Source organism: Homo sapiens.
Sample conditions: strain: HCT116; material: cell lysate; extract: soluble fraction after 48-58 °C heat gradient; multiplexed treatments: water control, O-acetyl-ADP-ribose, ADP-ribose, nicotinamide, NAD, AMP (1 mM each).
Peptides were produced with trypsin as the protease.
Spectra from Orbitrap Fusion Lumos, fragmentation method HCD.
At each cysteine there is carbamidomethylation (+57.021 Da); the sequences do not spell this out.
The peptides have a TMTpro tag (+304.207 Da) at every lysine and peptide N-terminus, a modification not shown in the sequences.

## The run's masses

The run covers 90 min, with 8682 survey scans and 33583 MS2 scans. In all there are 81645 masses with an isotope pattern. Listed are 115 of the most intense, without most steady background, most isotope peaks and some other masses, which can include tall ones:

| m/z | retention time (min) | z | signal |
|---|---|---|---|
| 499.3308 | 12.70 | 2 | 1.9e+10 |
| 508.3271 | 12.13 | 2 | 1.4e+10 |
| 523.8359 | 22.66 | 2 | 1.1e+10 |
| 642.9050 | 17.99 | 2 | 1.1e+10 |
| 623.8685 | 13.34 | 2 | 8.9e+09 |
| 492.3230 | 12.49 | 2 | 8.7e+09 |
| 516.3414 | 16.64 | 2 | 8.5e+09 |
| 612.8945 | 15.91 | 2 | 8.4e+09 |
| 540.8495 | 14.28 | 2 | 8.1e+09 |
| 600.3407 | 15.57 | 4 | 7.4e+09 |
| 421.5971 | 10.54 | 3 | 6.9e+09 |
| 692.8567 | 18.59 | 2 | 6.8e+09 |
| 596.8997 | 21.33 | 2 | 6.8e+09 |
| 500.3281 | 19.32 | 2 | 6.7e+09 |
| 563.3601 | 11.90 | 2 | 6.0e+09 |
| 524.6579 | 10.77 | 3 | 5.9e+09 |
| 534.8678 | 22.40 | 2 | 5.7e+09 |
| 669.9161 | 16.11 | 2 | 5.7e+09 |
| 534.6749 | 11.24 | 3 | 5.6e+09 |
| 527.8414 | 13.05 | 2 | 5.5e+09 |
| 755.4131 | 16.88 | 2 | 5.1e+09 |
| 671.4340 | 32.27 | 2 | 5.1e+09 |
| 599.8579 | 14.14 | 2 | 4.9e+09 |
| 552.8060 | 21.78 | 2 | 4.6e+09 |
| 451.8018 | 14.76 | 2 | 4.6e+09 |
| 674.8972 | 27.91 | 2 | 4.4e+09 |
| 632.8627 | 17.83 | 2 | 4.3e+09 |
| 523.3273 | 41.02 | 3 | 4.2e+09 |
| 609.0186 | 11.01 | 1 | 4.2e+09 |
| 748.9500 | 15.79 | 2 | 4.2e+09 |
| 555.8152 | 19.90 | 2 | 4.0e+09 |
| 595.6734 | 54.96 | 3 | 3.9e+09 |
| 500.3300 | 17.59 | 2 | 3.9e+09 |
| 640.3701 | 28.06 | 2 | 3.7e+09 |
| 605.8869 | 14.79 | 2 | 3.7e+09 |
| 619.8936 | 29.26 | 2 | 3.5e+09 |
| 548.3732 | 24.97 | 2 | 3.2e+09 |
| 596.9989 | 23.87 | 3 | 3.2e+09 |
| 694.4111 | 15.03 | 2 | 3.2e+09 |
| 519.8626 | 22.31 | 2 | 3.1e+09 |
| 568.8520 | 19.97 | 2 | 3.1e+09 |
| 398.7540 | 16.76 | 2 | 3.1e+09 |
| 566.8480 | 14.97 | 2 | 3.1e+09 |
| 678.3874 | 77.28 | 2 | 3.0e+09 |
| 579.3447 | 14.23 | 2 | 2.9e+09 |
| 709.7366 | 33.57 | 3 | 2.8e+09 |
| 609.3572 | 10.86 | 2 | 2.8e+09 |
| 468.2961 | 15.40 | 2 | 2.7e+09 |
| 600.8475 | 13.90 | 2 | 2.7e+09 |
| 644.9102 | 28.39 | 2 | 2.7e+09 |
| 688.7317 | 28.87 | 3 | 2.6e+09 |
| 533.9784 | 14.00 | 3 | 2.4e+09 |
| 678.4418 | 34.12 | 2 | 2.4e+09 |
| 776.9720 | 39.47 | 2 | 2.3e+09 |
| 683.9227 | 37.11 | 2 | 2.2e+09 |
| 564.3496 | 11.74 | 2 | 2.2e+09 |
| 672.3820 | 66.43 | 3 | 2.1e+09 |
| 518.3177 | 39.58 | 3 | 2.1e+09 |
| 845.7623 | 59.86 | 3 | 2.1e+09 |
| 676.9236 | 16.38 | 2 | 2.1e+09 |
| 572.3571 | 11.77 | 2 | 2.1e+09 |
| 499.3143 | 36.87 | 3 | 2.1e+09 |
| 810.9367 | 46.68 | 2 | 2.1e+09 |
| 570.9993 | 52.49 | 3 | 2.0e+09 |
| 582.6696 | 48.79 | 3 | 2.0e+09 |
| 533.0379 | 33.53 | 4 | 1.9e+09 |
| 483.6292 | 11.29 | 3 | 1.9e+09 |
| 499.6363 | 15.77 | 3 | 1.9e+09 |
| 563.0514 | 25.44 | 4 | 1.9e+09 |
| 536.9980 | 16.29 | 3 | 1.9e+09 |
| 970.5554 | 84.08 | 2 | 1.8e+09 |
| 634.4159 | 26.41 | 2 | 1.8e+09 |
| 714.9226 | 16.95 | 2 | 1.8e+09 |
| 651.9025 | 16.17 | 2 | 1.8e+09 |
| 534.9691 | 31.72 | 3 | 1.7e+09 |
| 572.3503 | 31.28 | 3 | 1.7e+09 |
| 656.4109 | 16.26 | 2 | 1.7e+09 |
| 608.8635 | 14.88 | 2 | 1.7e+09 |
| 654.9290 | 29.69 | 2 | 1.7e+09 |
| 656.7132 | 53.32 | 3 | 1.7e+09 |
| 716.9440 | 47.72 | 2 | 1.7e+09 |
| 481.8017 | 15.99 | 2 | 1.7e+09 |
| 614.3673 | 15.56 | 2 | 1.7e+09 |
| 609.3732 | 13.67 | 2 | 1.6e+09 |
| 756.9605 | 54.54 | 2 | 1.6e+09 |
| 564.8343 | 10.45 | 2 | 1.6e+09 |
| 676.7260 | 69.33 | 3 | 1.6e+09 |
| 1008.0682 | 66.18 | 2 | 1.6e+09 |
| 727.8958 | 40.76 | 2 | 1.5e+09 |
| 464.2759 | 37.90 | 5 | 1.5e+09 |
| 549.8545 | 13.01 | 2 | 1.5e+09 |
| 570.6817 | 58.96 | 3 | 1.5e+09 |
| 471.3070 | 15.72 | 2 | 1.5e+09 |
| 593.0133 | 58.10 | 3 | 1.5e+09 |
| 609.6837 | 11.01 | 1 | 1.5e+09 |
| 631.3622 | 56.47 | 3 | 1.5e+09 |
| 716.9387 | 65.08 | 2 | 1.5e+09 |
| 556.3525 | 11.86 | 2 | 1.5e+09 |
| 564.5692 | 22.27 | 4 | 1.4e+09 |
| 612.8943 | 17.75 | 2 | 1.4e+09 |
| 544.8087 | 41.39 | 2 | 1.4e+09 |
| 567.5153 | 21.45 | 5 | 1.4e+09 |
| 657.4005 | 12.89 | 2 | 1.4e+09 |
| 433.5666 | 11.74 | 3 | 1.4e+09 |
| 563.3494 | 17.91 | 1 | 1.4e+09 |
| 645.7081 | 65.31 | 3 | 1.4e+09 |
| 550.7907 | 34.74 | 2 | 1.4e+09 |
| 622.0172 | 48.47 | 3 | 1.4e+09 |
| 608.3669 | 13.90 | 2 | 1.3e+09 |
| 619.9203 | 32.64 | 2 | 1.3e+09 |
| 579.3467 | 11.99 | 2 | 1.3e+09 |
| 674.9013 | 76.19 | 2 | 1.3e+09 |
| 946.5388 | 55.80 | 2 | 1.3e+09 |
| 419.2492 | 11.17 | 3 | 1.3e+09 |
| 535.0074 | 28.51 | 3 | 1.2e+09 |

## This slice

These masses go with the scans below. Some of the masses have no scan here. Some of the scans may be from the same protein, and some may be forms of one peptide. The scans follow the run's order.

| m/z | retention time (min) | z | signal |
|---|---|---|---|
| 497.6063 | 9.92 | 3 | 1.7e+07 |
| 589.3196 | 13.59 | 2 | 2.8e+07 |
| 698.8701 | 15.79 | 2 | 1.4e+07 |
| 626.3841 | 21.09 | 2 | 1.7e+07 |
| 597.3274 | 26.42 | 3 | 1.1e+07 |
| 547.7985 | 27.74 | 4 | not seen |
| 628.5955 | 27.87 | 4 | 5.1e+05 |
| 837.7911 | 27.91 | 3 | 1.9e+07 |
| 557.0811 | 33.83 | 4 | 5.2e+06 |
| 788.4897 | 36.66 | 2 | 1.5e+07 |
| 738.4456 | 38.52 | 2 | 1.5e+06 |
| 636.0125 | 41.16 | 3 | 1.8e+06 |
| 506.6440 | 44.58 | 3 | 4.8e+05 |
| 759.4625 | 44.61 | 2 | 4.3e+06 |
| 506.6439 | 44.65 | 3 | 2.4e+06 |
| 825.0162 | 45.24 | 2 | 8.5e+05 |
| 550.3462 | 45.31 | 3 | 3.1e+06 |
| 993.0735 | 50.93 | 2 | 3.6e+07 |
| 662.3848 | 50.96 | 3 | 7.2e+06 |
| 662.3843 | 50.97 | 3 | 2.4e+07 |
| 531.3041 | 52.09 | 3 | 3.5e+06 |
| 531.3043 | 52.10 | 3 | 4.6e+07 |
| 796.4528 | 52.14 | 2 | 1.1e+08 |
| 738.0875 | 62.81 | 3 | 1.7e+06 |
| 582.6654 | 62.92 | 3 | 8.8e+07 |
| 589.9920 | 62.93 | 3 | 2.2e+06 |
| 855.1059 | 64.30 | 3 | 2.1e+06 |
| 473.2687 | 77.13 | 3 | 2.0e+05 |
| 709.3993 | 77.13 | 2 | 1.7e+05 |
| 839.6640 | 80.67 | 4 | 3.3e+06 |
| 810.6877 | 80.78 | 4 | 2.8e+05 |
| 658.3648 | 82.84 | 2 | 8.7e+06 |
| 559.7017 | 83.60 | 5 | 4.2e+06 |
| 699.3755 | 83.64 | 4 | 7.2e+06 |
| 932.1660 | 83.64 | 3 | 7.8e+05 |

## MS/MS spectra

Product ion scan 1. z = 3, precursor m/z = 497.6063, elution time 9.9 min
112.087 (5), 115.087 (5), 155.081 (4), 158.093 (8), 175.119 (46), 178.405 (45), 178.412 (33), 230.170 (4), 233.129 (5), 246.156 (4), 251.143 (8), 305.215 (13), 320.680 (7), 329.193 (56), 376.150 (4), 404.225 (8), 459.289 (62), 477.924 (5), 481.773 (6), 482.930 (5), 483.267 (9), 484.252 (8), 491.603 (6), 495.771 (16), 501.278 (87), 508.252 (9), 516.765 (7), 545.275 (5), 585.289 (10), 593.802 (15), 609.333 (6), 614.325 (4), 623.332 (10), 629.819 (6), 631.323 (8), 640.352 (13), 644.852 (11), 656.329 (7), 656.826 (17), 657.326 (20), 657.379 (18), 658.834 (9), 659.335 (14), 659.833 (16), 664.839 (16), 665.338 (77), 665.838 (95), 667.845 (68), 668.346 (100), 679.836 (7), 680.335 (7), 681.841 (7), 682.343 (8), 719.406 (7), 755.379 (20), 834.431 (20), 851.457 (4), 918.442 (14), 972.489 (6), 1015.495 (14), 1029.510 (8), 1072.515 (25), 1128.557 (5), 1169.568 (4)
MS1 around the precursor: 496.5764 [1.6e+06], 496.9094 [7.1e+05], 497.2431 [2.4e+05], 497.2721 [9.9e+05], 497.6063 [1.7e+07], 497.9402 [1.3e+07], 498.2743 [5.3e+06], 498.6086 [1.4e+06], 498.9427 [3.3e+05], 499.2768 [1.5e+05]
Marked peaks:
mz,ion
175.12,y1
246.16,y2
404.23,y4
501.28,y5
251.14,y5++
657.38,y6
329.19,y6++
516.77,y9++
545.28,y10++
459.29,b2
719.41,b4
834.43,b5
495.77,b6++
623.33,b9++
158.09,y1-NH3
483.27,y5-H2O
484.25,y5-NH3
640.35,y6-NH3
320.68,y6-NH3++
755.38,y7-NH3
918.44,y8-NH3
1015.50,y9-NH3
508.25,y9-NH3++
1072.52,y10-NH3
614.33,b9-H2O++
491.60,precursor-H2O+++
155.08,internal GP
376.15,internal PYD
112.09,Imm-R-NH3
305.22,tag ion
Peptide matches:
  PGPYDRPGTAR | 99%

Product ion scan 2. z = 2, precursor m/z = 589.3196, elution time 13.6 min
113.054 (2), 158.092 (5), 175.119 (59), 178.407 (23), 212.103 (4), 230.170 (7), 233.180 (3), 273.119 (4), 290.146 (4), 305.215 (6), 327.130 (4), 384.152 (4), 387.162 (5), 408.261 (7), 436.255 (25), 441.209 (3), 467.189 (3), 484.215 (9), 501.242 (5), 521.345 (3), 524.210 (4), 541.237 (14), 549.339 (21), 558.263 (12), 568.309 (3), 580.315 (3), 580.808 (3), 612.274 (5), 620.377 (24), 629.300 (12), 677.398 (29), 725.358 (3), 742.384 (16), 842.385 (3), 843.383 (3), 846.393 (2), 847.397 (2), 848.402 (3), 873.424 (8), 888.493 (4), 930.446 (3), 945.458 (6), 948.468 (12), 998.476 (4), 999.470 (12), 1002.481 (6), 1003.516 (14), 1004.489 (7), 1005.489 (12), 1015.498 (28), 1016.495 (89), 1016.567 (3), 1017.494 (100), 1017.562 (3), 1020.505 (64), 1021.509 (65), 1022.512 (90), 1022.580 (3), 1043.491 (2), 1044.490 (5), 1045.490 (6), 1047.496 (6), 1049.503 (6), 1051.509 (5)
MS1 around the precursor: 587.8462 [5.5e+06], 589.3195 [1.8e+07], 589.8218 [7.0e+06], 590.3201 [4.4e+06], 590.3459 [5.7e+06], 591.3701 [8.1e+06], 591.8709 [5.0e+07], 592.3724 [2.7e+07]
Marked peaks:
mz,ion
175.12,y1
290.15,y2
501.24,y4
558.26,y5
629.30,y6
742.38,y7
436.26,b1
549.34,b2
620.38,b3
677.40,b4
888.49,b6
1003.52,b7
158.09,y1-NH3
273.12,y2-NH3
387.16,y3-NH3
484.22,y4-NH3
541.24,y5-NH3
612.27,y6-NH3
725.36,y7-NH3
408.26,a1
521.35,a2
580.32,precursor-H2O++
580.81,precursor-NH3++
327.13,internal PND
384.15,internal GPND
305.22,tag ion
Peptide matches:
  MLAGPNDR | 99%

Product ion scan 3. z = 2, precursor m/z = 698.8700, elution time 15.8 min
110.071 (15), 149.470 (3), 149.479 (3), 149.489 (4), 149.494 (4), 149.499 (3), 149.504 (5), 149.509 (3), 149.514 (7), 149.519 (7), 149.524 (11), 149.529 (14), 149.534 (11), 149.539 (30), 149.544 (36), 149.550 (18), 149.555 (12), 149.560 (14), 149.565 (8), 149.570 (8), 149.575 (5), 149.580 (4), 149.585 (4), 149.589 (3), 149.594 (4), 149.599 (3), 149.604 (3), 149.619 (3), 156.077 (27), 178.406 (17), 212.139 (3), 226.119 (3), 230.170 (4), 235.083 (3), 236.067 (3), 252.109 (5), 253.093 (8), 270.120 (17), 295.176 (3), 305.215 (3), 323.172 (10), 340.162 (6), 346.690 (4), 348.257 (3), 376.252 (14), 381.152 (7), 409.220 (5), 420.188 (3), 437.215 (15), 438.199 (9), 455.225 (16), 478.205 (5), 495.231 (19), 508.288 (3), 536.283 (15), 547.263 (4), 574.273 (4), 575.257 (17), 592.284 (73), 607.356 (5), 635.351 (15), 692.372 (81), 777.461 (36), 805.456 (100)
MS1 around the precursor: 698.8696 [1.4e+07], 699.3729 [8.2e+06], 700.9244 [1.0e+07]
Marked peaks:
mz,ion
156.08,y1
270.12,y2
495.23,y4
592.28,y5
376.25,b1
536.28,b2
635.35,b3
692.37,b4
805.46,b5
252.11,y2-H2O
253.09,y2-NH3
381.15,y3-NH3
478.21,y4-NH3
575.26,y5-NH3
348.26,a1
508.29,a2
607.36,a3
777.46,a5
226.12,internal PQ
323.17,internal PPQ
340.16,internal PQN
437.22,internal PPQN
110.07,Imm-H
305.22,tag ion
Peptide matches:
  ACVGLPPQNH | 99%

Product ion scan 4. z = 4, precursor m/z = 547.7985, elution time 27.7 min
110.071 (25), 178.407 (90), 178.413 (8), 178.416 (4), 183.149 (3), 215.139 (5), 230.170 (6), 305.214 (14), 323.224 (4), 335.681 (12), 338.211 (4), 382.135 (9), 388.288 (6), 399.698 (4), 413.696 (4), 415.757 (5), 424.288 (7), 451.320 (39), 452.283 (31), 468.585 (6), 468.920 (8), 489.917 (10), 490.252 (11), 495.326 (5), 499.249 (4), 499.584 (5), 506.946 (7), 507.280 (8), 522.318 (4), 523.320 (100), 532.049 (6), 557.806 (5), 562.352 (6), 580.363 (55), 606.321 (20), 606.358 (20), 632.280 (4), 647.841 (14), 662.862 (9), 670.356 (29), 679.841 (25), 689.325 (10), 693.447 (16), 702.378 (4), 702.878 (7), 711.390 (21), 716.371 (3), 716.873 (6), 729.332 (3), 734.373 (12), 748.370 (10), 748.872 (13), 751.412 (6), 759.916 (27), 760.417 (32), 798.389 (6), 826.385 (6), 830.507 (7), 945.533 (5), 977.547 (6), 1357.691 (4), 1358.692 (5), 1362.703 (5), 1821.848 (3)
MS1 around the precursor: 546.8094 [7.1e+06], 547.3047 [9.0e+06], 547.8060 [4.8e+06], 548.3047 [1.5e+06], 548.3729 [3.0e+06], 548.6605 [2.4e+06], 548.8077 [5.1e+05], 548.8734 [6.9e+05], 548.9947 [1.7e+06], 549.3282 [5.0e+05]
Marked peaks:
mz,ion
451.32,y1
580.36,y2
693.45,y3
830.51,y4
415.76,y4++
945.53,y5
606.32,y7++
662.86,y8++
711.39,y9++
759.92,y10++
506.95,y10+++
452.28,b1
523.32,b2
670.36,b3
977.55,b6
557.81,b7++
679.84,b9++
748.37,b10++
499.25,b10+++
562.35,y2-H2O
702.38,y9-H2O++
702.88,y9-NH3++
606.36,b3-CH4SO
424.29,a1
495.33,a2
382.14,internal HED
689.33,internal PPIHED
729.33,internal PIHEDH
110.07,Imm-H
305.21,tag ion
499.58,b10+++ M+1
507.28,y10+++ M+1
748.87,b10++ M+1
760.42,y10++ M+1
Peptide matches:
  FAM(ox)PPIHEDHLEK | 99%

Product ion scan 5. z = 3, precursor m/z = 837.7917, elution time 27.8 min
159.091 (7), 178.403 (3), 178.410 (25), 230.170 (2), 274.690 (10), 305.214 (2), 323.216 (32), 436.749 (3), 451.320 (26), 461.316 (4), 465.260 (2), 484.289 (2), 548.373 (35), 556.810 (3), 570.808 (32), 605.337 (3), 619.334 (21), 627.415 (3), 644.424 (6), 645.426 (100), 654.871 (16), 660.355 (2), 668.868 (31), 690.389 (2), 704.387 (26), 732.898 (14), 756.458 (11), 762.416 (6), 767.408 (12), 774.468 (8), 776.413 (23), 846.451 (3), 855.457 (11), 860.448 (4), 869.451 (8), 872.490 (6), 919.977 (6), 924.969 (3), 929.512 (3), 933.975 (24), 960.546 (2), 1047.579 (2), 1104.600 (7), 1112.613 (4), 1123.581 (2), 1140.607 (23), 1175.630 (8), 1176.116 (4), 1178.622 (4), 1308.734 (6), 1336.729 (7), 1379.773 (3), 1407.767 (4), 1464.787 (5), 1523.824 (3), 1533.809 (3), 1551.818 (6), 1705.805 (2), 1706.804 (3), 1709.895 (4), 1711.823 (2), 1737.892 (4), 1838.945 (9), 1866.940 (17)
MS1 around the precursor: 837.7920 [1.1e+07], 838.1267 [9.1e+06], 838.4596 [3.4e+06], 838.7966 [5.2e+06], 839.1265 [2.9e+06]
Marked peaks:
mz,ion
451.32,y1
548.37,y2
274.69,y2++
645.43,y3
323.22,y3++
774.47,y4
960.55,y5
1047.58,y6
1104.60,y7
1175.63,y8
461.32,b1
872.49,b5
436.75,b5++
929.51,b6
465.26,b6++
1140.61,b8
570.81,b8++
619.33,b9++
1336.73,b10
668.87,b10++
1407.77,b11
704.39,b11++
1464.79,b12
732.90,b12++
1551.82,b13
776.41,b13++
1737.89,b14
869.45,b14++
1866.94,b15
933.98,b15++
627.42,y3-H2O
756.46,y4-H2O
855.46,b5-NH3
1123.58,b8-NH3
660.36,b10-NH3++
1533.81,b13-H2O
767.41,b13-H2O++
860.45,b14-H2O++
924.97,b15-H2O++
1112.61,a8
1308.73,a10
1379.77,a11
1523.82,a13
1709.90,a14
1838.95,a15
159.09,Imm-W
305.21,tag ion
Peptide matches:
  RPQGEGPNPVAGSWEPPK | 99%

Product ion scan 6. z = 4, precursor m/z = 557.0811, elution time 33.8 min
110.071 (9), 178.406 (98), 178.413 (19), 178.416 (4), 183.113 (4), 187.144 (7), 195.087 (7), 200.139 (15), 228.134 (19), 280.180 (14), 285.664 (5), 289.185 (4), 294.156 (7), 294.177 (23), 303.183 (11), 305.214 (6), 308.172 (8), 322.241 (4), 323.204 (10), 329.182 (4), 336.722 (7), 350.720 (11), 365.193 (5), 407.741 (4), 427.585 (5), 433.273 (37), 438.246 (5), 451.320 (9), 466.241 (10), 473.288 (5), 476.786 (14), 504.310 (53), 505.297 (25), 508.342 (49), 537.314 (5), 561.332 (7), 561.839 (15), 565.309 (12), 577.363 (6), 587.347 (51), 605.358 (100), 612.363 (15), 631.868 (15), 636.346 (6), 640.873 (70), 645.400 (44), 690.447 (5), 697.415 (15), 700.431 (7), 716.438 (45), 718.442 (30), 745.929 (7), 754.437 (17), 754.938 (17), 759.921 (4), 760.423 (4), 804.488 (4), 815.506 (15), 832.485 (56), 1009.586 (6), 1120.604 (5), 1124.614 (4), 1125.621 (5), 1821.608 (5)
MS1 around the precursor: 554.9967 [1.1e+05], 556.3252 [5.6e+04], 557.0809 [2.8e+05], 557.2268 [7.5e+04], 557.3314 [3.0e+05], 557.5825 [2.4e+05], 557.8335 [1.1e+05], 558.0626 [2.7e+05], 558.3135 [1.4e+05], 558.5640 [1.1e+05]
Marked peaks:
mz,ion
451.32,y1
508.34,y2
645.40,y3
323.20,y3++
716.44,y4
815.51,y5
476.79,y6++
1009.59,y7
505.30,y7++
561.84,y8++
612.36,y9++
640.87,y10++
427.59,y10+++
697.42,y11++
754.44,y12++
433.27,b1
504.31,b2
605.36,b3
718.44,b4
832.49,b5
631.87,y10-H2O++
745.93,y12-NH3++
587.35,b3-H2O
700.43,b4-H2O
577.36,a3
690.45,a4
804.49,a5
195.09,internal GH
200.14,internal IN-CO
228.13,internal IN
294.16,internal GHV
308.17,internal IGH
329.18,internal TIN
365.19,internal GHVA
110.07,Imm-H
305.21,tag ion
754.94,y12++ M+1
Peptide matches:
  QATINIGTIGHVAHGK | 99%

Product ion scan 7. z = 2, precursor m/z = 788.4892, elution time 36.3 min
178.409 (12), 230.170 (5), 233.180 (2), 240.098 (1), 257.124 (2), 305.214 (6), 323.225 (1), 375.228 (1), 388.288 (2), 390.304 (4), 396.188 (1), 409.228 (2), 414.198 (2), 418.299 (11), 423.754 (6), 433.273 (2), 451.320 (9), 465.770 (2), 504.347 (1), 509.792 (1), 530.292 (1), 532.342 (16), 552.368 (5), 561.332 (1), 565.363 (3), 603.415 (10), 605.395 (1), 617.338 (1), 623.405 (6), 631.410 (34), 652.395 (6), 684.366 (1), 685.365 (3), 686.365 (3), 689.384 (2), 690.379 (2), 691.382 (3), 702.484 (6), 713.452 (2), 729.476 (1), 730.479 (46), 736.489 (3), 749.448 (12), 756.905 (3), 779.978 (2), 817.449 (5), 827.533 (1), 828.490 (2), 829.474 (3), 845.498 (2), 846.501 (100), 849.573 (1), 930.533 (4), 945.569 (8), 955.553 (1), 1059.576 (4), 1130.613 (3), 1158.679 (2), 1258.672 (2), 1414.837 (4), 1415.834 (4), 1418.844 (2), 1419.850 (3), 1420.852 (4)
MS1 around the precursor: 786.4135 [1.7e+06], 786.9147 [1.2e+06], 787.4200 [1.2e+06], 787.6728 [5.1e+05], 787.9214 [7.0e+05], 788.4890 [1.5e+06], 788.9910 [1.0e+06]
Marked peaks:
mz,ion
451.32,y1
565.36,y2
652.40,y3
749.45,y4
375.23,y4++
846.50,y5
423.75,y5++
945.57,y6
1158.68,y8
418.30,b1
532.34,b2
631.41,b3
730.48,b4
827.53,b5
828.49,y5-H2O
829.47,y5-NH3
713.45,b4-NH3
390.30,a1
504.35,a2
603.42,a3
702.48,a4
779.98,precursor-NH3++
396.19,internal PPSN
305.21,tag ion
Peptide matches:
  LNVVPPSNK | 99%
Likely interfering peptide: QQQQIEAQQQLLATK, charge 3, m/z 788.46; its peaks: y2 552.37, b2 561.33, y3 623.41, y4 736.49, b4 817.45, y5 849.57, b5 930.53, b6 1059.58, b7 1130.61, b8 1258.67

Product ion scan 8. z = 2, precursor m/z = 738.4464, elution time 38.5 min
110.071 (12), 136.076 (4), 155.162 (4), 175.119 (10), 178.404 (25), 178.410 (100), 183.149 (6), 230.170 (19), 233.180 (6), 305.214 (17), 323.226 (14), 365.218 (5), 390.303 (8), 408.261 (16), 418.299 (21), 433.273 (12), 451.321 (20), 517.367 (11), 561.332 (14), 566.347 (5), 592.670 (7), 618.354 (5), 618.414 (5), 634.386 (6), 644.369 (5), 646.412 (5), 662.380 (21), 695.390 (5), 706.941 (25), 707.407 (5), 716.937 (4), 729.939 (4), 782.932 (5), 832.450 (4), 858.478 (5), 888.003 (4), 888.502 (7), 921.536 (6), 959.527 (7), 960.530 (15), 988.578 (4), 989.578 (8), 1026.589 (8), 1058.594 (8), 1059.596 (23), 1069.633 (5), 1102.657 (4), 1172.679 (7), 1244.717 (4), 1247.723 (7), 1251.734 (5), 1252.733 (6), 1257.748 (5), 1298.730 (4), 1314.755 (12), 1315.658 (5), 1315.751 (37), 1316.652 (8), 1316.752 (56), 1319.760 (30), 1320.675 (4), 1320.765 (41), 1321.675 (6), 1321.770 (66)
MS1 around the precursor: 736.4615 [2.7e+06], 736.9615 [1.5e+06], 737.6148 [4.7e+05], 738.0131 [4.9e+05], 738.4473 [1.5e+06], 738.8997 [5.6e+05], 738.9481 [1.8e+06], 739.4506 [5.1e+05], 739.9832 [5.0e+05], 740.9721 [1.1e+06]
Marked peaks:
mz,ion
175.12,y1
858.48,y9
959.53,y10
1058.59,y11
418.30,b1
517.37,b2
618.41,b3
988.58,b8
390.30,a1
729.94,precursor-NH3++
305.21,tag ion
Peptide matches:
  LVTAGGGQILSR | 90%

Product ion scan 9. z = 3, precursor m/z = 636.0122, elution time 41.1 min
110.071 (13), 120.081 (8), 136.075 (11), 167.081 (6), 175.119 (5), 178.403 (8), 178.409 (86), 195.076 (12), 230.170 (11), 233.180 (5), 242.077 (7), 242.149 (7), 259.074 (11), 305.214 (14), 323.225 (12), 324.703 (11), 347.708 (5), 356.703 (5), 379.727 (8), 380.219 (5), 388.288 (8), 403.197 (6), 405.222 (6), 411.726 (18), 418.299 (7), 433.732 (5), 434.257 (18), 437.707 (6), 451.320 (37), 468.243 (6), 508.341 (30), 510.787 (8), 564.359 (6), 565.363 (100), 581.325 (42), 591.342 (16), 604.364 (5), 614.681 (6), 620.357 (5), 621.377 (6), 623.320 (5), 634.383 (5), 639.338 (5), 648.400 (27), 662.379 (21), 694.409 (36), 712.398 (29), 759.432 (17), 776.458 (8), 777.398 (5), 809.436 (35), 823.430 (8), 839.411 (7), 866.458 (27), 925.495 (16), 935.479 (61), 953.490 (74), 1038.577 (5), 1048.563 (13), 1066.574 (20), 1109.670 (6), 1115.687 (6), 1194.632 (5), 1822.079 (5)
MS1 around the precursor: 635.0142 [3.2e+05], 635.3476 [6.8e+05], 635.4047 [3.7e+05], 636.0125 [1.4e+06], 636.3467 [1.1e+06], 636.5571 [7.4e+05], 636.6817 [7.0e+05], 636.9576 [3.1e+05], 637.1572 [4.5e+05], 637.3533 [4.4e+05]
Marked peaks:
mz,ion
451.32,y1
508.34,y2
565.36,y3
712.40,y4
356.70,y4++
434.26,b1
581.33,b2
694.41,b3
809.44,b4
866.46,b5
953.49,b6
1066.57,b7
1194.63,b8
648.40,y4-CH4SO
324.70,y4-CH4SO++
776.46,y5-CH4SO
823.43,y5-NH3
935.48,b6-H2O
1048.56,b7-H2O
925.50,a6
1038.58,a7
614.68,precursor-CH4SO+++
242.15,internal LQ
120.08,Imm-F
305.21,tag ion
Peptide matches:
  EFIDGSLQM(ox)GGK | 99%

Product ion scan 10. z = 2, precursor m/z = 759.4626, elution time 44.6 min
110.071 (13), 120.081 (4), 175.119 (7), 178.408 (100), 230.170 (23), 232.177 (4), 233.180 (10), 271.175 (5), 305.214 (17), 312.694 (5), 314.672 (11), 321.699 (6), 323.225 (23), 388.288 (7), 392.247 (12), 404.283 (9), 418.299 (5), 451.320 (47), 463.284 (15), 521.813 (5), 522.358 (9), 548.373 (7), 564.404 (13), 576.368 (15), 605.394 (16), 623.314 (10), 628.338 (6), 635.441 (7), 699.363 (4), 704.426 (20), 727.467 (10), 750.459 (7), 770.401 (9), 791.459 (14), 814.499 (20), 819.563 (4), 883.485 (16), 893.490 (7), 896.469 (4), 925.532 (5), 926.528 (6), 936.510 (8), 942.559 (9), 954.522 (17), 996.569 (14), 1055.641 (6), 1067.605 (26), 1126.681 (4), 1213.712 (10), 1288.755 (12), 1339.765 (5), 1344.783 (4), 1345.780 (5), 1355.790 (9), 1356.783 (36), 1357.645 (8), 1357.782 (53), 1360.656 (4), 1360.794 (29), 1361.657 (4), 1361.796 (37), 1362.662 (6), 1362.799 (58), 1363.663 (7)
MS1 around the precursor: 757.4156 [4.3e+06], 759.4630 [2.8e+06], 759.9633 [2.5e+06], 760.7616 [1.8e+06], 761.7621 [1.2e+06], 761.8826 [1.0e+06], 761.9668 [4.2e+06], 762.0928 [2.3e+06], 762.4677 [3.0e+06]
Marked peaks:
mz,ion
451.32,y1
564.40,y2
727.47,y3
814.50,y4
942.56,y5
1055.64,y6
1126.68,y7
392.25,b1
463.28,b2
576.37,b3
704.43,b4
791.46,b5
954.52,b6
1067.61,b7
925.53,y5-NH3
936.51,b6-H2O
548.37,a3
926.53,a6
750.46,precursor-H2O++
305.21,tag ion
Peptide matches:
  SALQSYLK | 99%

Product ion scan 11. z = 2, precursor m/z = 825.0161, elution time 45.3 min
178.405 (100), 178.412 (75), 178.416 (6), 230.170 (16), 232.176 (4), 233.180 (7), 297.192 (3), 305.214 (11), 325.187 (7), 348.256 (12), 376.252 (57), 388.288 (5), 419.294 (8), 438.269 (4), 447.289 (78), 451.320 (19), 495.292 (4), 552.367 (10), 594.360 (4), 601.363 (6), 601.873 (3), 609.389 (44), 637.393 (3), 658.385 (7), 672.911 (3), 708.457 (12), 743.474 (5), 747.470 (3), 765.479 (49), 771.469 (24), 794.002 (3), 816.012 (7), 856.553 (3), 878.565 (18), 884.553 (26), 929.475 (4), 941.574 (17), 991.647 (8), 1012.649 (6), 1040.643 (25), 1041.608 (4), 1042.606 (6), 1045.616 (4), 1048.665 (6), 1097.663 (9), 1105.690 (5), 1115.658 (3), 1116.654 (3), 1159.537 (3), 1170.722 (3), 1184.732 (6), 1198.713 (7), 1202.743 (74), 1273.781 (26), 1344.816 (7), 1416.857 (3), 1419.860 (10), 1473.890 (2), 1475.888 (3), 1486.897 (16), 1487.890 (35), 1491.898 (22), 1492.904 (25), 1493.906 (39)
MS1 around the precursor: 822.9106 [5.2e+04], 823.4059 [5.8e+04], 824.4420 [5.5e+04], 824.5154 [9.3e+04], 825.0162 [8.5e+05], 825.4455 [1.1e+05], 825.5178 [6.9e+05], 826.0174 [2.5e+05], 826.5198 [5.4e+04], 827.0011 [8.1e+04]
Marked peaks:
mz,ion
451.32,y1
552.37,y2
609.39,y3
708.46,y4
765.48,y5
878.57,y6
991.65,y7
1048.67,y8
1105.69,y9
1202.74,y10
601.87,y10++
1273.78,y11
637.39,y11++
376.25,b1
447.29,b2
601.36,b4
658.39,b5
771.47,b6
884.55,b7
941.57,b8
1040.64,b9
1097.66,b10
1198.71,b11
747.47,y5-H2O
1184.73,y10-H2O
348.26,a1
419.29,a2
743.47,a6
856.55,a7
1012.65,a9
1170.72,a11
816.01,precursor-H2O++
325.19,internal PGGL
438.27,internal PGGLI
495.29,internal PGGLIG
305.21,tag ion
Peptide matches:
  AAPGGLIGVGTK | 99%

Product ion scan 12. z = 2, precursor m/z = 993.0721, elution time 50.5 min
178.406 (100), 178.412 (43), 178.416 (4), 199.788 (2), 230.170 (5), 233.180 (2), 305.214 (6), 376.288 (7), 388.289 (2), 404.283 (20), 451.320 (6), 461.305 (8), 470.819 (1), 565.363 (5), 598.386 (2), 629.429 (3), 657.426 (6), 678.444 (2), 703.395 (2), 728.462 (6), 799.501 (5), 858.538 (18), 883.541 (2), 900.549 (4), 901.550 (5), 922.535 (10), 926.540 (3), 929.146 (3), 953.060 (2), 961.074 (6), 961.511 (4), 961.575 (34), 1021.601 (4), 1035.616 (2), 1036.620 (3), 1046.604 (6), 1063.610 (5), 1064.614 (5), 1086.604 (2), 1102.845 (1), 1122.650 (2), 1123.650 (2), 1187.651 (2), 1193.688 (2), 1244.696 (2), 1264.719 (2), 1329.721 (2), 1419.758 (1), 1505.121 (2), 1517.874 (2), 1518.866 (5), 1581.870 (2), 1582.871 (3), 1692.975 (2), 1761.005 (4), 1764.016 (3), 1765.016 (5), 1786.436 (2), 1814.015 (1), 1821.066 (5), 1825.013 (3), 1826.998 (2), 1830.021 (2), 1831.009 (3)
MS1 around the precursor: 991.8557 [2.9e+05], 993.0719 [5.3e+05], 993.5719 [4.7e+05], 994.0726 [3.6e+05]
Marked peaks:
mz,ion
451.32,y1
565.36,y2
678.44,y3
922.54,y5
1581.87,y12
404.28,b1
461.31,b2
657.43,b4
728.46,b5
799.50,b6
900.55,b7
1063.61,b8
858.54,y5-CH4SO
1021.60,y6-CH4SO
1122.65,y7-CH4SO
1193.69,y8-CH4SO
1264.72,y9-CH4SO
1517.87,y12-CH4SO
376.29,a1
629.43,a4
1035.62,a8
961.07,precursor-CH4SO++
305.21,tag ion
1064.61,b8 M+1
1582.87,y12 M+1
Peptide matches:
  VGPVAATYPM(ox)LNK | 99%

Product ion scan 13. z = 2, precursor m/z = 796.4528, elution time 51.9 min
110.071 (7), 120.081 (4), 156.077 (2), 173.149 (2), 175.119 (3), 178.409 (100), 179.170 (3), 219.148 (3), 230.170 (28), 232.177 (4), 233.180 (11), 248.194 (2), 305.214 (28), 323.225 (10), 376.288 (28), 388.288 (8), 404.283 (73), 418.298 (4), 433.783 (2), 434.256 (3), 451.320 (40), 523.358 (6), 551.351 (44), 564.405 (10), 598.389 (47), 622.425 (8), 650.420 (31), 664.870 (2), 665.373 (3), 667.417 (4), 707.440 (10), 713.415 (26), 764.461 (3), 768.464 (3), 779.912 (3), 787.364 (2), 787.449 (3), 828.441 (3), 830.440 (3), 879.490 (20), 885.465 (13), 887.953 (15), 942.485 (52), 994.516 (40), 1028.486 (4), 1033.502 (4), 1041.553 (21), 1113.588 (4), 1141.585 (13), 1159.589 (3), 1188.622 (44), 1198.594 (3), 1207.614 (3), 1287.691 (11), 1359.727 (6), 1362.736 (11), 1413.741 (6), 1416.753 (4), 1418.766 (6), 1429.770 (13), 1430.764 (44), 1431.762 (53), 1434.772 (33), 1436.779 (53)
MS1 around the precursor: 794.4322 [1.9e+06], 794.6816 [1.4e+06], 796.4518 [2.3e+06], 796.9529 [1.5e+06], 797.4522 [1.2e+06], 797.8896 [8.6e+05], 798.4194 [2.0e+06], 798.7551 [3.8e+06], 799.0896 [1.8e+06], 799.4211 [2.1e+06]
Marked peaks:
mz,ion
451.32,y1
598.39,y2
713.42,y3
828.44,y4
885.47,y5
942.49,y6
1041.55,y7
1188.62,y8
404.28,b1
551.35,b2
650.42,b3
707.44,b4
764.46,b5
879.49,b6
994.52,b7
1141.59,b8
376.29,a1
523.36,a2
622.43,a3
1113.59,a8
787.45,precursor-H2O++
120.08,Imm-F
305.21,tag ion
Peptide matches:
  VFVGGDDFK | 99%

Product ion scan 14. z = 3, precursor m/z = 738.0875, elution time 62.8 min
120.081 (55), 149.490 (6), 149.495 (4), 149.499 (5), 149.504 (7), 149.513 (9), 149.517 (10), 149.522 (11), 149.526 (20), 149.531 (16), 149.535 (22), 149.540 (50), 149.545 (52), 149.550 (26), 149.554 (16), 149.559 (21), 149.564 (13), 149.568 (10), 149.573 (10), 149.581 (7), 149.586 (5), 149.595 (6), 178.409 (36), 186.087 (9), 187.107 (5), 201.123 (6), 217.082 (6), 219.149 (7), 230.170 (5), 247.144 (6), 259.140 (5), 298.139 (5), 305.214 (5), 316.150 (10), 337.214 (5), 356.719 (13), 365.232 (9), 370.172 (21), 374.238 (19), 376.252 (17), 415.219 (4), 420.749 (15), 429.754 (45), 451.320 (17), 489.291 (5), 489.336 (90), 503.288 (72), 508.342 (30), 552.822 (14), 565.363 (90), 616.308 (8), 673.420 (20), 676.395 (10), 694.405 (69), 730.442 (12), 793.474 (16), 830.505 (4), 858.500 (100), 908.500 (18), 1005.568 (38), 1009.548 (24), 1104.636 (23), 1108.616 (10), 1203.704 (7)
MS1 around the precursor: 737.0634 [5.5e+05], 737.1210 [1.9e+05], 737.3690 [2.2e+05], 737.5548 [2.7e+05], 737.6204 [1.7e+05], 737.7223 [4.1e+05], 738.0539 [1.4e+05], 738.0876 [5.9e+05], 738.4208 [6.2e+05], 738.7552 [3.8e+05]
Marked peaks:
mz,ion
451.32,y1
508.34,y2
565.36,y3
694.41,y4
793.47,y5
908.50,y6
1009.55,y7
1108.62,y8
376.25,b1
489.34,b2
673.42,b4
730.44,b5
858.50,b6
1005.57,b7
1104.64,b8
1203.70,b9
676.40,y4-H2O
830.51,a6
186.09,internal GQ
201.12,internal VT
217.08,internal TD
219.15,internal FV-CO
247.14,internal FV
298.14,internal VTD-H2O
316.15,internal VTD
370.17,internal PSGQ
415.22,internal VVTD
616.31,internal PSGQFV
120.08,Imm-F
305.21,tag ion
Peptide matches:
  ALPSGQFVVTDVEGGK | 99%

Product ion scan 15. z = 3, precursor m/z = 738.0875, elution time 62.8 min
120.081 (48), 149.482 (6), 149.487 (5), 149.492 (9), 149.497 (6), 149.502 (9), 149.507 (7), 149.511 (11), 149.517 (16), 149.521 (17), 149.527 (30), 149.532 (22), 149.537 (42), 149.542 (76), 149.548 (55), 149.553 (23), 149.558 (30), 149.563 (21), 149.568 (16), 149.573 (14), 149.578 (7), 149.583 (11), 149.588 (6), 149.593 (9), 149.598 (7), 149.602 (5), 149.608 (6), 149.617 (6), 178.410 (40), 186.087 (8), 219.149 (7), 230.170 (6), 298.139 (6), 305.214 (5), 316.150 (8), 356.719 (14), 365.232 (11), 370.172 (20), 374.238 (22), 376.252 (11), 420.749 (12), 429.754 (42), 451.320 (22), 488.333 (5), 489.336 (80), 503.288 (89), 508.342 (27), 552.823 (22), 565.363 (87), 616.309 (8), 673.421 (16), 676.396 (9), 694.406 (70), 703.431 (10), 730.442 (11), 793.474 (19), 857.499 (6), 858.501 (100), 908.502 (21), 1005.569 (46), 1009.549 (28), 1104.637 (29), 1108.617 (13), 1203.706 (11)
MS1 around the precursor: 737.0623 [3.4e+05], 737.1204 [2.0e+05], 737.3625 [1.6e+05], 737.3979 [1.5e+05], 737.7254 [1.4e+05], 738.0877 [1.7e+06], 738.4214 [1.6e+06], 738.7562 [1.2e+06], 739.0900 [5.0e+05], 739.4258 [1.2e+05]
Same precursor as scan 14 and at about the same time. The peaks in common include that scan's y1, y2, y3, y4, y5, y6, y7 and y8.
Marked peaks:
mz,ion
451.32,y1
508.34,y2
565.36,y3
694.41,y4
793.47,y5
908.50,y6
1009.55,y7
1108.62,y8
376.25,b1
489.34,b2
673.42,b4
730.44,b5
858.50,b6
1005.57,b7
1104.64,b8
1203.71,b9
676.40,y4-H2O
186.09,internal GQ
298.14,internal VTD-H2O
316.15,internal VTD
370.17,internal PSGQ
616.31,internal PSGQFV
120.08,Imm-F
305.21,tag ion
Peptide matches:
  ALPSGQFVVTDVEGGK | 99%

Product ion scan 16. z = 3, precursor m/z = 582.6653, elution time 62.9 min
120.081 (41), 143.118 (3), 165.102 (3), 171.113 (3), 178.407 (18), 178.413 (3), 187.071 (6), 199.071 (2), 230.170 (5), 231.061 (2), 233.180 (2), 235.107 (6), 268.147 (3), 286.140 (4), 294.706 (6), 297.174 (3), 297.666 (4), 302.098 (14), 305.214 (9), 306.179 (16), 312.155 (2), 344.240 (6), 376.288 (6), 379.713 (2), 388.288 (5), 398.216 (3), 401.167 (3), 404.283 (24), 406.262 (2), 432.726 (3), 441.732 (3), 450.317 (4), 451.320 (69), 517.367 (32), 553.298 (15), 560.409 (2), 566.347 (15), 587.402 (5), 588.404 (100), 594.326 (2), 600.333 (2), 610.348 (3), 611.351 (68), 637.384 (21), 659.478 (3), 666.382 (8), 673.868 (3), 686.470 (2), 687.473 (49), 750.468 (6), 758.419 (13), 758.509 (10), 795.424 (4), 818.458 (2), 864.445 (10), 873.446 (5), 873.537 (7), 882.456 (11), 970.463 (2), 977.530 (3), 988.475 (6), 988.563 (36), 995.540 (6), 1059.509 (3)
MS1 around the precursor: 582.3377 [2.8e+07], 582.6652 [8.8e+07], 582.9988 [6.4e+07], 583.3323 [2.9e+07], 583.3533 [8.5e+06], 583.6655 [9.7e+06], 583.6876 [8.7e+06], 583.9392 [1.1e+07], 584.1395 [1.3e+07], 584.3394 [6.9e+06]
Marked peaks:
mz,ion
451.32,y1
611.35,y2
306.18,y2++
758.42,y3
379.71,y3++
873.45,y4
988.48,y5
1059.51,y6
404.28,b1
517.37,b2
588.40,b3
687.47,b4
758.51,b5
873.54,b6
988.56,b7
594.33,y2-NH3
297.67,y2-NH3++
970.46,y5-H2O
376.29,a1
560.41,a3
659.48,a4
143.12,internal AV-CO
171.11,internal AV
187.07,internal AD
231.06,internal DD
286.14,internal VAD
302.10,internal ADD
401.17,internal VADD
120.08,Imm-F
305.21,tag ion
Peptide matches:
  VIAVADDFCK | 99%

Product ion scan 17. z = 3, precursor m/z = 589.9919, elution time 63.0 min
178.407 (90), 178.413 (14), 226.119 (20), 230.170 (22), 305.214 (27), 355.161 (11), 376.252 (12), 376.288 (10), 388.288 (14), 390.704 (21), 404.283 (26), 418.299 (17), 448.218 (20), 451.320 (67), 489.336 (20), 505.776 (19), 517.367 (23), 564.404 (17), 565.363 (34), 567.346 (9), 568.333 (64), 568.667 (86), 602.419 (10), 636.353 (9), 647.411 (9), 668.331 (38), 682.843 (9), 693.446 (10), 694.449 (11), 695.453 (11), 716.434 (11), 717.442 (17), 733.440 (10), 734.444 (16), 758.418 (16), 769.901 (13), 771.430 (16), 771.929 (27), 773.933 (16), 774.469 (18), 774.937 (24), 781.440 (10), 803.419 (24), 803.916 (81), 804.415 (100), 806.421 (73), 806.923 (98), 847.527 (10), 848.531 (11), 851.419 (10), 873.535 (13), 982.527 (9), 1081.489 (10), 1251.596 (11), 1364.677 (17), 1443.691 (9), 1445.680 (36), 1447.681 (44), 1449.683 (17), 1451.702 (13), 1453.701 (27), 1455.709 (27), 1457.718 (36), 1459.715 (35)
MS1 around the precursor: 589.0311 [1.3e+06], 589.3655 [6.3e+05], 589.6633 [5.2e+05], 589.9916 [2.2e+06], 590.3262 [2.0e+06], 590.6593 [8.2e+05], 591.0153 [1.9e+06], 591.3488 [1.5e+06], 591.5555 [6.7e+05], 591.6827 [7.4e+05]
Marked peaks:
mz,ion
451.32,y1
758.42,y3
448.22,y4++
1081.49,y6
1251.60,y8
1364.68,y9
682.84,y9++
404.28,b1
517.37,b2
873.54,b6
376.29,a1
305.21,tag ion
Peptide matches:
  VIAVADDFCK with a sodium ion in place of a proton (+21.982 Da) (unlocalised) | 40%

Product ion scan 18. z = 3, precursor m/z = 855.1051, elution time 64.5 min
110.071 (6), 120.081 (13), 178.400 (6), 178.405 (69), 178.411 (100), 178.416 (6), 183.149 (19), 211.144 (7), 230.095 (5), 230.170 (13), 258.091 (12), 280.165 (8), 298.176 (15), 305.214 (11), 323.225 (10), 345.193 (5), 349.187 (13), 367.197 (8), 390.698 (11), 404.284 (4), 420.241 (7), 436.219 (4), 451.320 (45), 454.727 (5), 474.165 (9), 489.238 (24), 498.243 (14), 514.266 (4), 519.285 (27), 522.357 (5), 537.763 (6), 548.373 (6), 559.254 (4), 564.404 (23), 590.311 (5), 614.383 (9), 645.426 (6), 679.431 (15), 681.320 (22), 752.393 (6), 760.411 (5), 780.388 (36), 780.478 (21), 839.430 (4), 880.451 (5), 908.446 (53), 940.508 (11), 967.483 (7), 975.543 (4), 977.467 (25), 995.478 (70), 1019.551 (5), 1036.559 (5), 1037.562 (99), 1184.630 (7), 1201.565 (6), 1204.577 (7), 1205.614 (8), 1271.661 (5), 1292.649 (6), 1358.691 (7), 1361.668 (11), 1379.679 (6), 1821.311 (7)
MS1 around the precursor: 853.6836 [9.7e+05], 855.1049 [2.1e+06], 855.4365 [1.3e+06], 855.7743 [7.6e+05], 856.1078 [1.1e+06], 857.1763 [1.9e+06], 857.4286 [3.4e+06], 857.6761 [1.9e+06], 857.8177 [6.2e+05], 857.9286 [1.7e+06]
Marked peaks:
mz,ion
451.32,y1
564.40,y2
679.43,y3
780.48,y4
940.51,y5
1037.56,y6
519.29,y6++
1184.63,y7
1271.66,y8
1358.69,y9
420.24,b1
681.32,b3
780.39,b4
908.45,b5
995.48,b6
1205.61,b8
1292.65,b9
1379.68,b10
1019.55,y6-H2O
977.47,b6-H2O
1361.67,b10-H2O
752.39,a4
880.45,a5
967.48,a6
183.15,internal PI-CO
211.14,internal PI
230.10,internal PC-CO
258.09,internal PC
280.17,internal SPI-H2O
298.18,internal SPI
474.17,internal PCTD
120.08,Imm-F
305.21,tag ion
Peptide matches:
  DTCVQSPISSFPCTDLK | 99%

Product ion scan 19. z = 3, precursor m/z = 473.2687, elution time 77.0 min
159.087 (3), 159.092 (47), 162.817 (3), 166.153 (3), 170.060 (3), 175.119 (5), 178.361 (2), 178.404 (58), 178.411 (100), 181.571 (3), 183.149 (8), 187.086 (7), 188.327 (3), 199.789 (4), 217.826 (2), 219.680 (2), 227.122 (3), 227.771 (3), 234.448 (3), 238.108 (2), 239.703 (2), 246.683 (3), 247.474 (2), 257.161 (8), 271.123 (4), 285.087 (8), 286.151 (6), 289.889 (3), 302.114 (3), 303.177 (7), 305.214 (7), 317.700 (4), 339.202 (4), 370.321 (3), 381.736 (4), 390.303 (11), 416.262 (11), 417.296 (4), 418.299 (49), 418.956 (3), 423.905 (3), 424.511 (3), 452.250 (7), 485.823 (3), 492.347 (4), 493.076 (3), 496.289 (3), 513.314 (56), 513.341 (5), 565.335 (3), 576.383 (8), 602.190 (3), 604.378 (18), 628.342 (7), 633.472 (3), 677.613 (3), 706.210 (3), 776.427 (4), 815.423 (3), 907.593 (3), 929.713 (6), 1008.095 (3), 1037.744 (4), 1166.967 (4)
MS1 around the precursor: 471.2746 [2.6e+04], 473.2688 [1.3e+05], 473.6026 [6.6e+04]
Marked peaks:
mz,ion
175.12,y1
303.18,y2
416.26,y3
513.31,y4
257.16,y4++
628.34,y5
418.30,b1
604.38,b2
286.15,y2-NH3
496.29,y4-NH3
390.30,a1
576.38,a2
302.11,internal WD
339.20,internal PIQ
159.09,Imm-W
305.21,tag ion
Peptide matches:
  LWWDPIQR | 99%

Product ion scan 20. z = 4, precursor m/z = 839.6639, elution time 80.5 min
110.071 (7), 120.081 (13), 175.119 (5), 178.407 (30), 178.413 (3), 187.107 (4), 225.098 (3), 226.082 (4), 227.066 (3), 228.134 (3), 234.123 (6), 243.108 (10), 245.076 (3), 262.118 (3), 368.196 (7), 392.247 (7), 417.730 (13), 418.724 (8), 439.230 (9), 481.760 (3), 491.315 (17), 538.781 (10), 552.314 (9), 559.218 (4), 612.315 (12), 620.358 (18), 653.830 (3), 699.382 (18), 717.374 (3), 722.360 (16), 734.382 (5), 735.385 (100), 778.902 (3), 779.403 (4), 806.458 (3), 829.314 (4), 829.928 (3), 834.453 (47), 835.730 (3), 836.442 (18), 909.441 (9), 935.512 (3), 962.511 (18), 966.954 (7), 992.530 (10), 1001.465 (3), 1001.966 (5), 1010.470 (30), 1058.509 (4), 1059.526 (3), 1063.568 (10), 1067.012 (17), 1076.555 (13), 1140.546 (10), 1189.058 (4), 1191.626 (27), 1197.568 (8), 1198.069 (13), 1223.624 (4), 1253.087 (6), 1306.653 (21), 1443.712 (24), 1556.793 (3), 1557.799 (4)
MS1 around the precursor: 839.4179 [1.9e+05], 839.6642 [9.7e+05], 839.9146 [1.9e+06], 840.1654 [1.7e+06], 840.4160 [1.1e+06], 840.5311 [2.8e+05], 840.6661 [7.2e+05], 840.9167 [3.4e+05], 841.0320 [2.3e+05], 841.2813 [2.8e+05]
Marked peaks:
mz,ion
175.12,y1
439.23,y3
552.31,y4
699.38,y5
836.44,y6
418.72,y6++
935.51,y7
992.53,y8
1063.57,y9
1191.63,y11
1306.65,y12
653.83,y12++
1443.71,y13
722.36,y13++
1556.79,y14
778.90,y14++
909.44,y16++
966.95,y17++
1010.47,y18++
1067.01,y19++
1140.55,y20++
1197.57,y21++
392.25,b1
491.32,b2
620.36,b3
735.39,b4
834.45,b5
962.51,b6
1076.56,b7
1223.62,b8
1001.47,y18-H2O++
1001.97,y18-NH3++
1058.51,y19-NH3++
1189.06,y21-NH3++
1253.09,y22-NH3++
717.37,b4-H2O
1059.53,b7-NH3
806.46,a5
227.07,internal ED-H2O
228.13,internal VQ
234.12,internal NF-CO
243.11,internal QN
245.08,internal ED
262.12,internal NF
110.07,Imm-H
120.08,Imm-F
779.40,y14++ M+1
1198.07,y21++ M+1
1557.80,y14 M+1
Peptide matches:
  SVEDVQNFLSDCTIHDGAAGVHFIYTR | 99%

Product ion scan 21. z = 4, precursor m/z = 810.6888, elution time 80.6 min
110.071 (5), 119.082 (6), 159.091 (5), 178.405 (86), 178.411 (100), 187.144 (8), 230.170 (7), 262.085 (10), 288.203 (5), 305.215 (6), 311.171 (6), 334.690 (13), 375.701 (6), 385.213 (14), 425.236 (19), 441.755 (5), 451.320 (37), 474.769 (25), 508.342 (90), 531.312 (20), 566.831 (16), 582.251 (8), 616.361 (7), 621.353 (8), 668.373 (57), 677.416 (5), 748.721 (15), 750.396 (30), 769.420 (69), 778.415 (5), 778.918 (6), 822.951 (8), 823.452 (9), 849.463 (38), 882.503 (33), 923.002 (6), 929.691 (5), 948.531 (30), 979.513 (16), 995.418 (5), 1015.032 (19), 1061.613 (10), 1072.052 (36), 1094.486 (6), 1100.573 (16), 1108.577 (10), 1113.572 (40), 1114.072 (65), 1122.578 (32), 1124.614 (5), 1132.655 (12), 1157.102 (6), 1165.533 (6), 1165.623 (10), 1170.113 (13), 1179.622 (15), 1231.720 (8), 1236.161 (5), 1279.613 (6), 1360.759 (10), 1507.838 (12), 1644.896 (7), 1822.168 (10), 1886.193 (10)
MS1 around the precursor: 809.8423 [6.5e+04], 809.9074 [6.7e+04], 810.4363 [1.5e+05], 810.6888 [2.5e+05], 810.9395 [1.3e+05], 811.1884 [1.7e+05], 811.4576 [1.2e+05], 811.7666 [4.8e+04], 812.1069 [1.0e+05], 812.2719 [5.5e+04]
Marked peaks:
mz,ion
451.32,y1
508.34,y2
668.37,y3
334.69,y3++
769.42,y4
385.21,y4++
882.50,y5
441.76,y5++
621.35,b3
750.40,b4
849.46,b5
948.53,b6
1061.61,b7
1132.66,b8
1231.72,b9
1360.76,b10
1507.84,b11
1644.90,b12
822.95,b12++
979.51,b15++
1015.03,b16++
1072.05,b17++
1122.58,b18++
1236.16,y20-H2O++
1113.57,b18-H2O++
1114.07,b18-NH3++
1170.11,b19-H2O++
262.09,internal TC
110.07,Imm-H
305.22,tag ion
823.45,b12++ M+1
Peptide matches:
  TTNEVVLAVEFHPTDANTIITCGK as its M+1 isotope | 99%

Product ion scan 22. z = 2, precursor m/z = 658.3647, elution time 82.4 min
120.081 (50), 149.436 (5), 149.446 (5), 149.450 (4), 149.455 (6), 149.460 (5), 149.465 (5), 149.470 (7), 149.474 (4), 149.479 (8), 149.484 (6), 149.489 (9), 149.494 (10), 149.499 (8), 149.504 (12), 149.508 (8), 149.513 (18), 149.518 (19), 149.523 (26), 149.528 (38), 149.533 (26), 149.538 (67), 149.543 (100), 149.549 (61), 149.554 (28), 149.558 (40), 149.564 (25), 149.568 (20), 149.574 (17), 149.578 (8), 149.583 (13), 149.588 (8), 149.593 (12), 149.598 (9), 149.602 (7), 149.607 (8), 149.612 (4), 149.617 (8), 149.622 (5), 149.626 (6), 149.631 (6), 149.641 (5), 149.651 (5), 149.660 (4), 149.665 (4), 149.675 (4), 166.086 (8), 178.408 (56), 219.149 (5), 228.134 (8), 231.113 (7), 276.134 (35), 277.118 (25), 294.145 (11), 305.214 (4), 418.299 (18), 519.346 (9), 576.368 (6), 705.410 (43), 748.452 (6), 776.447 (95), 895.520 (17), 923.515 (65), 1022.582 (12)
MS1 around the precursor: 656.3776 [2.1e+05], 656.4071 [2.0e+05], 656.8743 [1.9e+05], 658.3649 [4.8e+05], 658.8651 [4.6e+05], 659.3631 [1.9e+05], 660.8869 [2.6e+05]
Marked peaks:
mz,ion
166.09,y1
294.15,y2
418.30,b1
519.35,b2
576.37,b3
705.41,b4
776.45,b5
923.52,b6
1022.58,b7
276.13,y2-H2O
277.12,y2-NH3
748.45,a5
895.52,a6
120.08,Imm-F
305.21,tag ion
Peptide matches:
  ITGEAFVQF | 99%

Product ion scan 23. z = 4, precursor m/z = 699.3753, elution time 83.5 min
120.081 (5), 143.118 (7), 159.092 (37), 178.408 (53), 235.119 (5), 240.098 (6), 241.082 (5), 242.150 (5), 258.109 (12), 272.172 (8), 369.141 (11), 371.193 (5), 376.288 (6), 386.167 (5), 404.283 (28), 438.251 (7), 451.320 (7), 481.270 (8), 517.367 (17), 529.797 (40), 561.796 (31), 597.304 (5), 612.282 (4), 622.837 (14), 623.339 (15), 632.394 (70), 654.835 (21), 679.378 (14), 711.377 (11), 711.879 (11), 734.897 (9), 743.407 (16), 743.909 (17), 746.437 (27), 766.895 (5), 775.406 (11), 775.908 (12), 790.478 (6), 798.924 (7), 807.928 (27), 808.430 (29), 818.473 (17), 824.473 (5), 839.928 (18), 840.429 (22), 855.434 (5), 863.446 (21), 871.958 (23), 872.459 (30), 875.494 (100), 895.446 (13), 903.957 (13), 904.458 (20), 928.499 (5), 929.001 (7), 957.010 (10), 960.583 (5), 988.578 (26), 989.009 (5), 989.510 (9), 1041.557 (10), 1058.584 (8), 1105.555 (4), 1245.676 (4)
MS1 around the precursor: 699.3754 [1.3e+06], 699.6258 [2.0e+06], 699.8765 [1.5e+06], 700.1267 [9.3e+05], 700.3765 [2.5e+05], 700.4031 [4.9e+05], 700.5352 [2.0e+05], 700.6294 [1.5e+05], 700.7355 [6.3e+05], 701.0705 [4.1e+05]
Marked peaks:
mz,ion
272.17,y2
561.80,y9++
654.84,y10++
711.38,y11++
775.41,y12++
839.93,y13++
903.96,y14++
989.01,y16++
404.28,b1
517.37,b2
632.39,b3
818.47,b4
875.49,b5
988.58,b6
1245.68,b8
824.47,y7-CH4SO
1058.58,y9-CH4SO
1105.56,y9-NH3
529.80,y9-CH4SO++
622.84,y10-CH4SO++
679.38,y11-CH4SO++
743.41,y12-CH4SO++
766.90,y12-NH3++
807.93,y13-CH4SO++
871.96,y14-CH4SO++
895.45,y14-NH3++
957.01,y16-CH4SO++
376.29,a1
790.48,a4
960.58,a6
235.12,internal PH
240.10,internal QE-H2O
242.15,internal LQ
258.11,internal QE
371.19,internal LQE
386.17,internal QEQ
159.09,Imm-W
623.34,y10-CH4SO++ M+1
711.88,y11++ M+1
743.91,y12-CH4SO++ M+1
775.91,y12++ M+1
808.43,y13-CH4SO++ M+1
840.43,y13++ M+1
872.46,y14-CH4SO++ M+1
904.46,y14++ M+1
989.51,y16++ M+1
Peptide matches:
  VLDWGLQEQLWPHM(ox)EALRPR | 95%

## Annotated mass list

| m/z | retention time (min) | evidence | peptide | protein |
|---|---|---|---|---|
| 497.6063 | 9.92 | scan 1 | PGPYDRPGTAR | HNRNPF |
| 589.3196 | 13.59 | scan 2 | MLAGPNDR | UFD1 |
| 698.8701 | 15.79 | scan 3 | ACVGLPPQNH | ISYNA1 |
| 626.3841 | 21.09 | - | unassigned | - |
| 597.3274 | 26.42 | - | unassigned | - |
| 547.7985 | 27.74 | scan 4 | FAM(ox)PPIHEDHLEK | CRYBG1 |
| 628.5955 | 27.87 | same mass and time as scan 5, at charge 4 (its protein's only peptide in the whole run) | RPQGEGPNPVAGSWEPPK | LTBR (rests on one peptide) |
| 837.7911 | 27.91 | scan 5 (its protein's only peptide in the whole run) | RPQGEGPNPVAGSWEPPK | LTBR (rests on one peptide) |
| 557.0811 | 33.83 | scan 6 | QATINIGTIGHVAHGK | EIF2S3B (or a close relative) |
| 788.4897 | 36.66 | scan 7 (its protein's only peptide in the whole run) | LNVVPPSNK | CXADR (rests on one peptide) |
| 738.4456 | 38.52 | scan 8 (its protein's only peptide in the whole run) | LVTAGGGQILSR | BARD1 (rests on one peptide) |
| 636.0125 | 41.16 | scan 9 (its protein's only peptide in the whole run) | EFIDGSLQM(ox)GGK | STYX (rests on one peptide) |
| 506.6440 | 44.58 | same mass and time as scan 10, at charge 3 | SALQSYLK | TTF2 |
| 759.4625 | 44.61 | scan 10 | SALQSYLK | TTF2 |
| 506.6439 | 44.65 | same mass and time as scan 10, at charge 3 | SALQSYLK | TTF2 |
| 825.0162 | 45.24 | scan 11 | AAPGGLIGVGTK | EIF2S3B (or a close relative) |
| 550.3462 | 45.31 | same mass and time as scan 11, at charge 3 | AAPGGLIGVGTK | EIF2S3B (or a close relative) |
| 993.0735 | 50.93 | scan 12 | VGPVAATYPM(ox)LNK | ISYNA1 |
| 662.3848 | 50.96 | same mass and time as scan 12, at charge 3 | VGPVAATYPM(ox)LNK | ISYNA1 |
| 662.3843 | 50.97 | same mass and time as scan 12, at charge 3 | VGPVAATYPM(ox)LNK | ISYNA1 |
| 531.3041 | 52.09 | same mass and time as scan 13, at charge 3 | VFVGGDDFK | ISYNA1 |
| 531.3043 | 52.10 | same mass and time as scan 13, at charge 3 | VFVGGDDFK | ISYNA1 |
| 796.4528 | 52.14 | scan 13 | VFVGGDDFK | ISYNA1 |
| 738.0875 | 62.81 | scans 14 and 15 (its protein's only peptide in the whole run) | ALPSGQFVVTDVEGGK | TRIM32 (rests on one peptide) |
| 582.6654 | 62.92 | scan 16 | VIAVADDFCK | EML4 |
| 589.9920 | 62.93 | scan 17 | VIAVADDFCK with a sodium ion in place of a proton (+21.982 Da) (unlocalised) (only a guess) | EML4, if the peptide is right |
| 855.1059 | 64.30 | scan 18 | DTCVQSPISSFPCTDLK | CRYBG1 |
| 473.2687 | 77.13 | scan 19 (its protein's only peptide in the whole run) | LWWDPIQR | WDFY1 (rests on one peptide) |
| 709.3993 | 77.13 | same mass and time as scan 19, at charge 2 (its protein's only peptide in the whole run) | LWWDPIQR | WDFY1 (rests on one peptide) |
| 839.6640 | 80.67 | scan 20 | SVEDVQNFLSDCTIHDGAAGVHFIYTR | HNRNPF |
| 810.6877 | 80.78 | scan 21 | TTNEVVLAVEFHPTDANTIITCGK as its M+1 isotope | EML4 |
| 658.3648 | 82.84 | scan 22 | ITGEAFVQF | HNRNPF |
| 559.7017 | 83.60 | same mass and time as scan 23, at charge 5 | VLDWGLQEQLWPHM(ox)EALRPR | ISYNA1 |
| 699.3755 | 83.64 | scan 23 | VLDWGLQEQLWPHM(ox)EALRPR | ISYNA1 |
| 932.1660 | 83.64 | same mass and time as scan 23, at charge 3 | VLDWGLQEQLWPHM(ox)EALRPR | ISYNA1 |

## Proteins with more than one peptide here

- Scans 1, 20 and 22: 3 peptides of Heterogeneous nuclear ribonucleoprotein F (HNRNPF, P52597). These scans cover residues 23-49, 151-159 and 207-217 of its 415 residues.
- Scans 3, 12, 13 and 23: 4 peptides of Inositol-3-phosphate synthase 1 (ISYNA1, Q9NPH2). These scans cover residues 156-175, 297-305, 492-501 and 518-530 of its 558 residues.
- Scans 4 and 18: 2 peptides of Beta/gamma crystallin domain-containing protein 1 (CRYBG1, Q9Y4K1). These scans cover residues 887-903 and 1138-1150 of its 2131 residues.
- Scans 6 and 11: 2 peptides of Eukaryotic translation initiation factor 2 subunit 3B (EIF2S3B, Q2VIR3). These scans cover residues 39-54 and 331-342 of its 472 residues. Each could also come from a close relative.
- Scans 16 and 21: 2 peptides of Echinoderm microtubule-associated protein-like 4 (EML4, Q9HC35). These scans cover residues 407-430 and 803-812 of its 981 residues. Scan 17 may belong here too.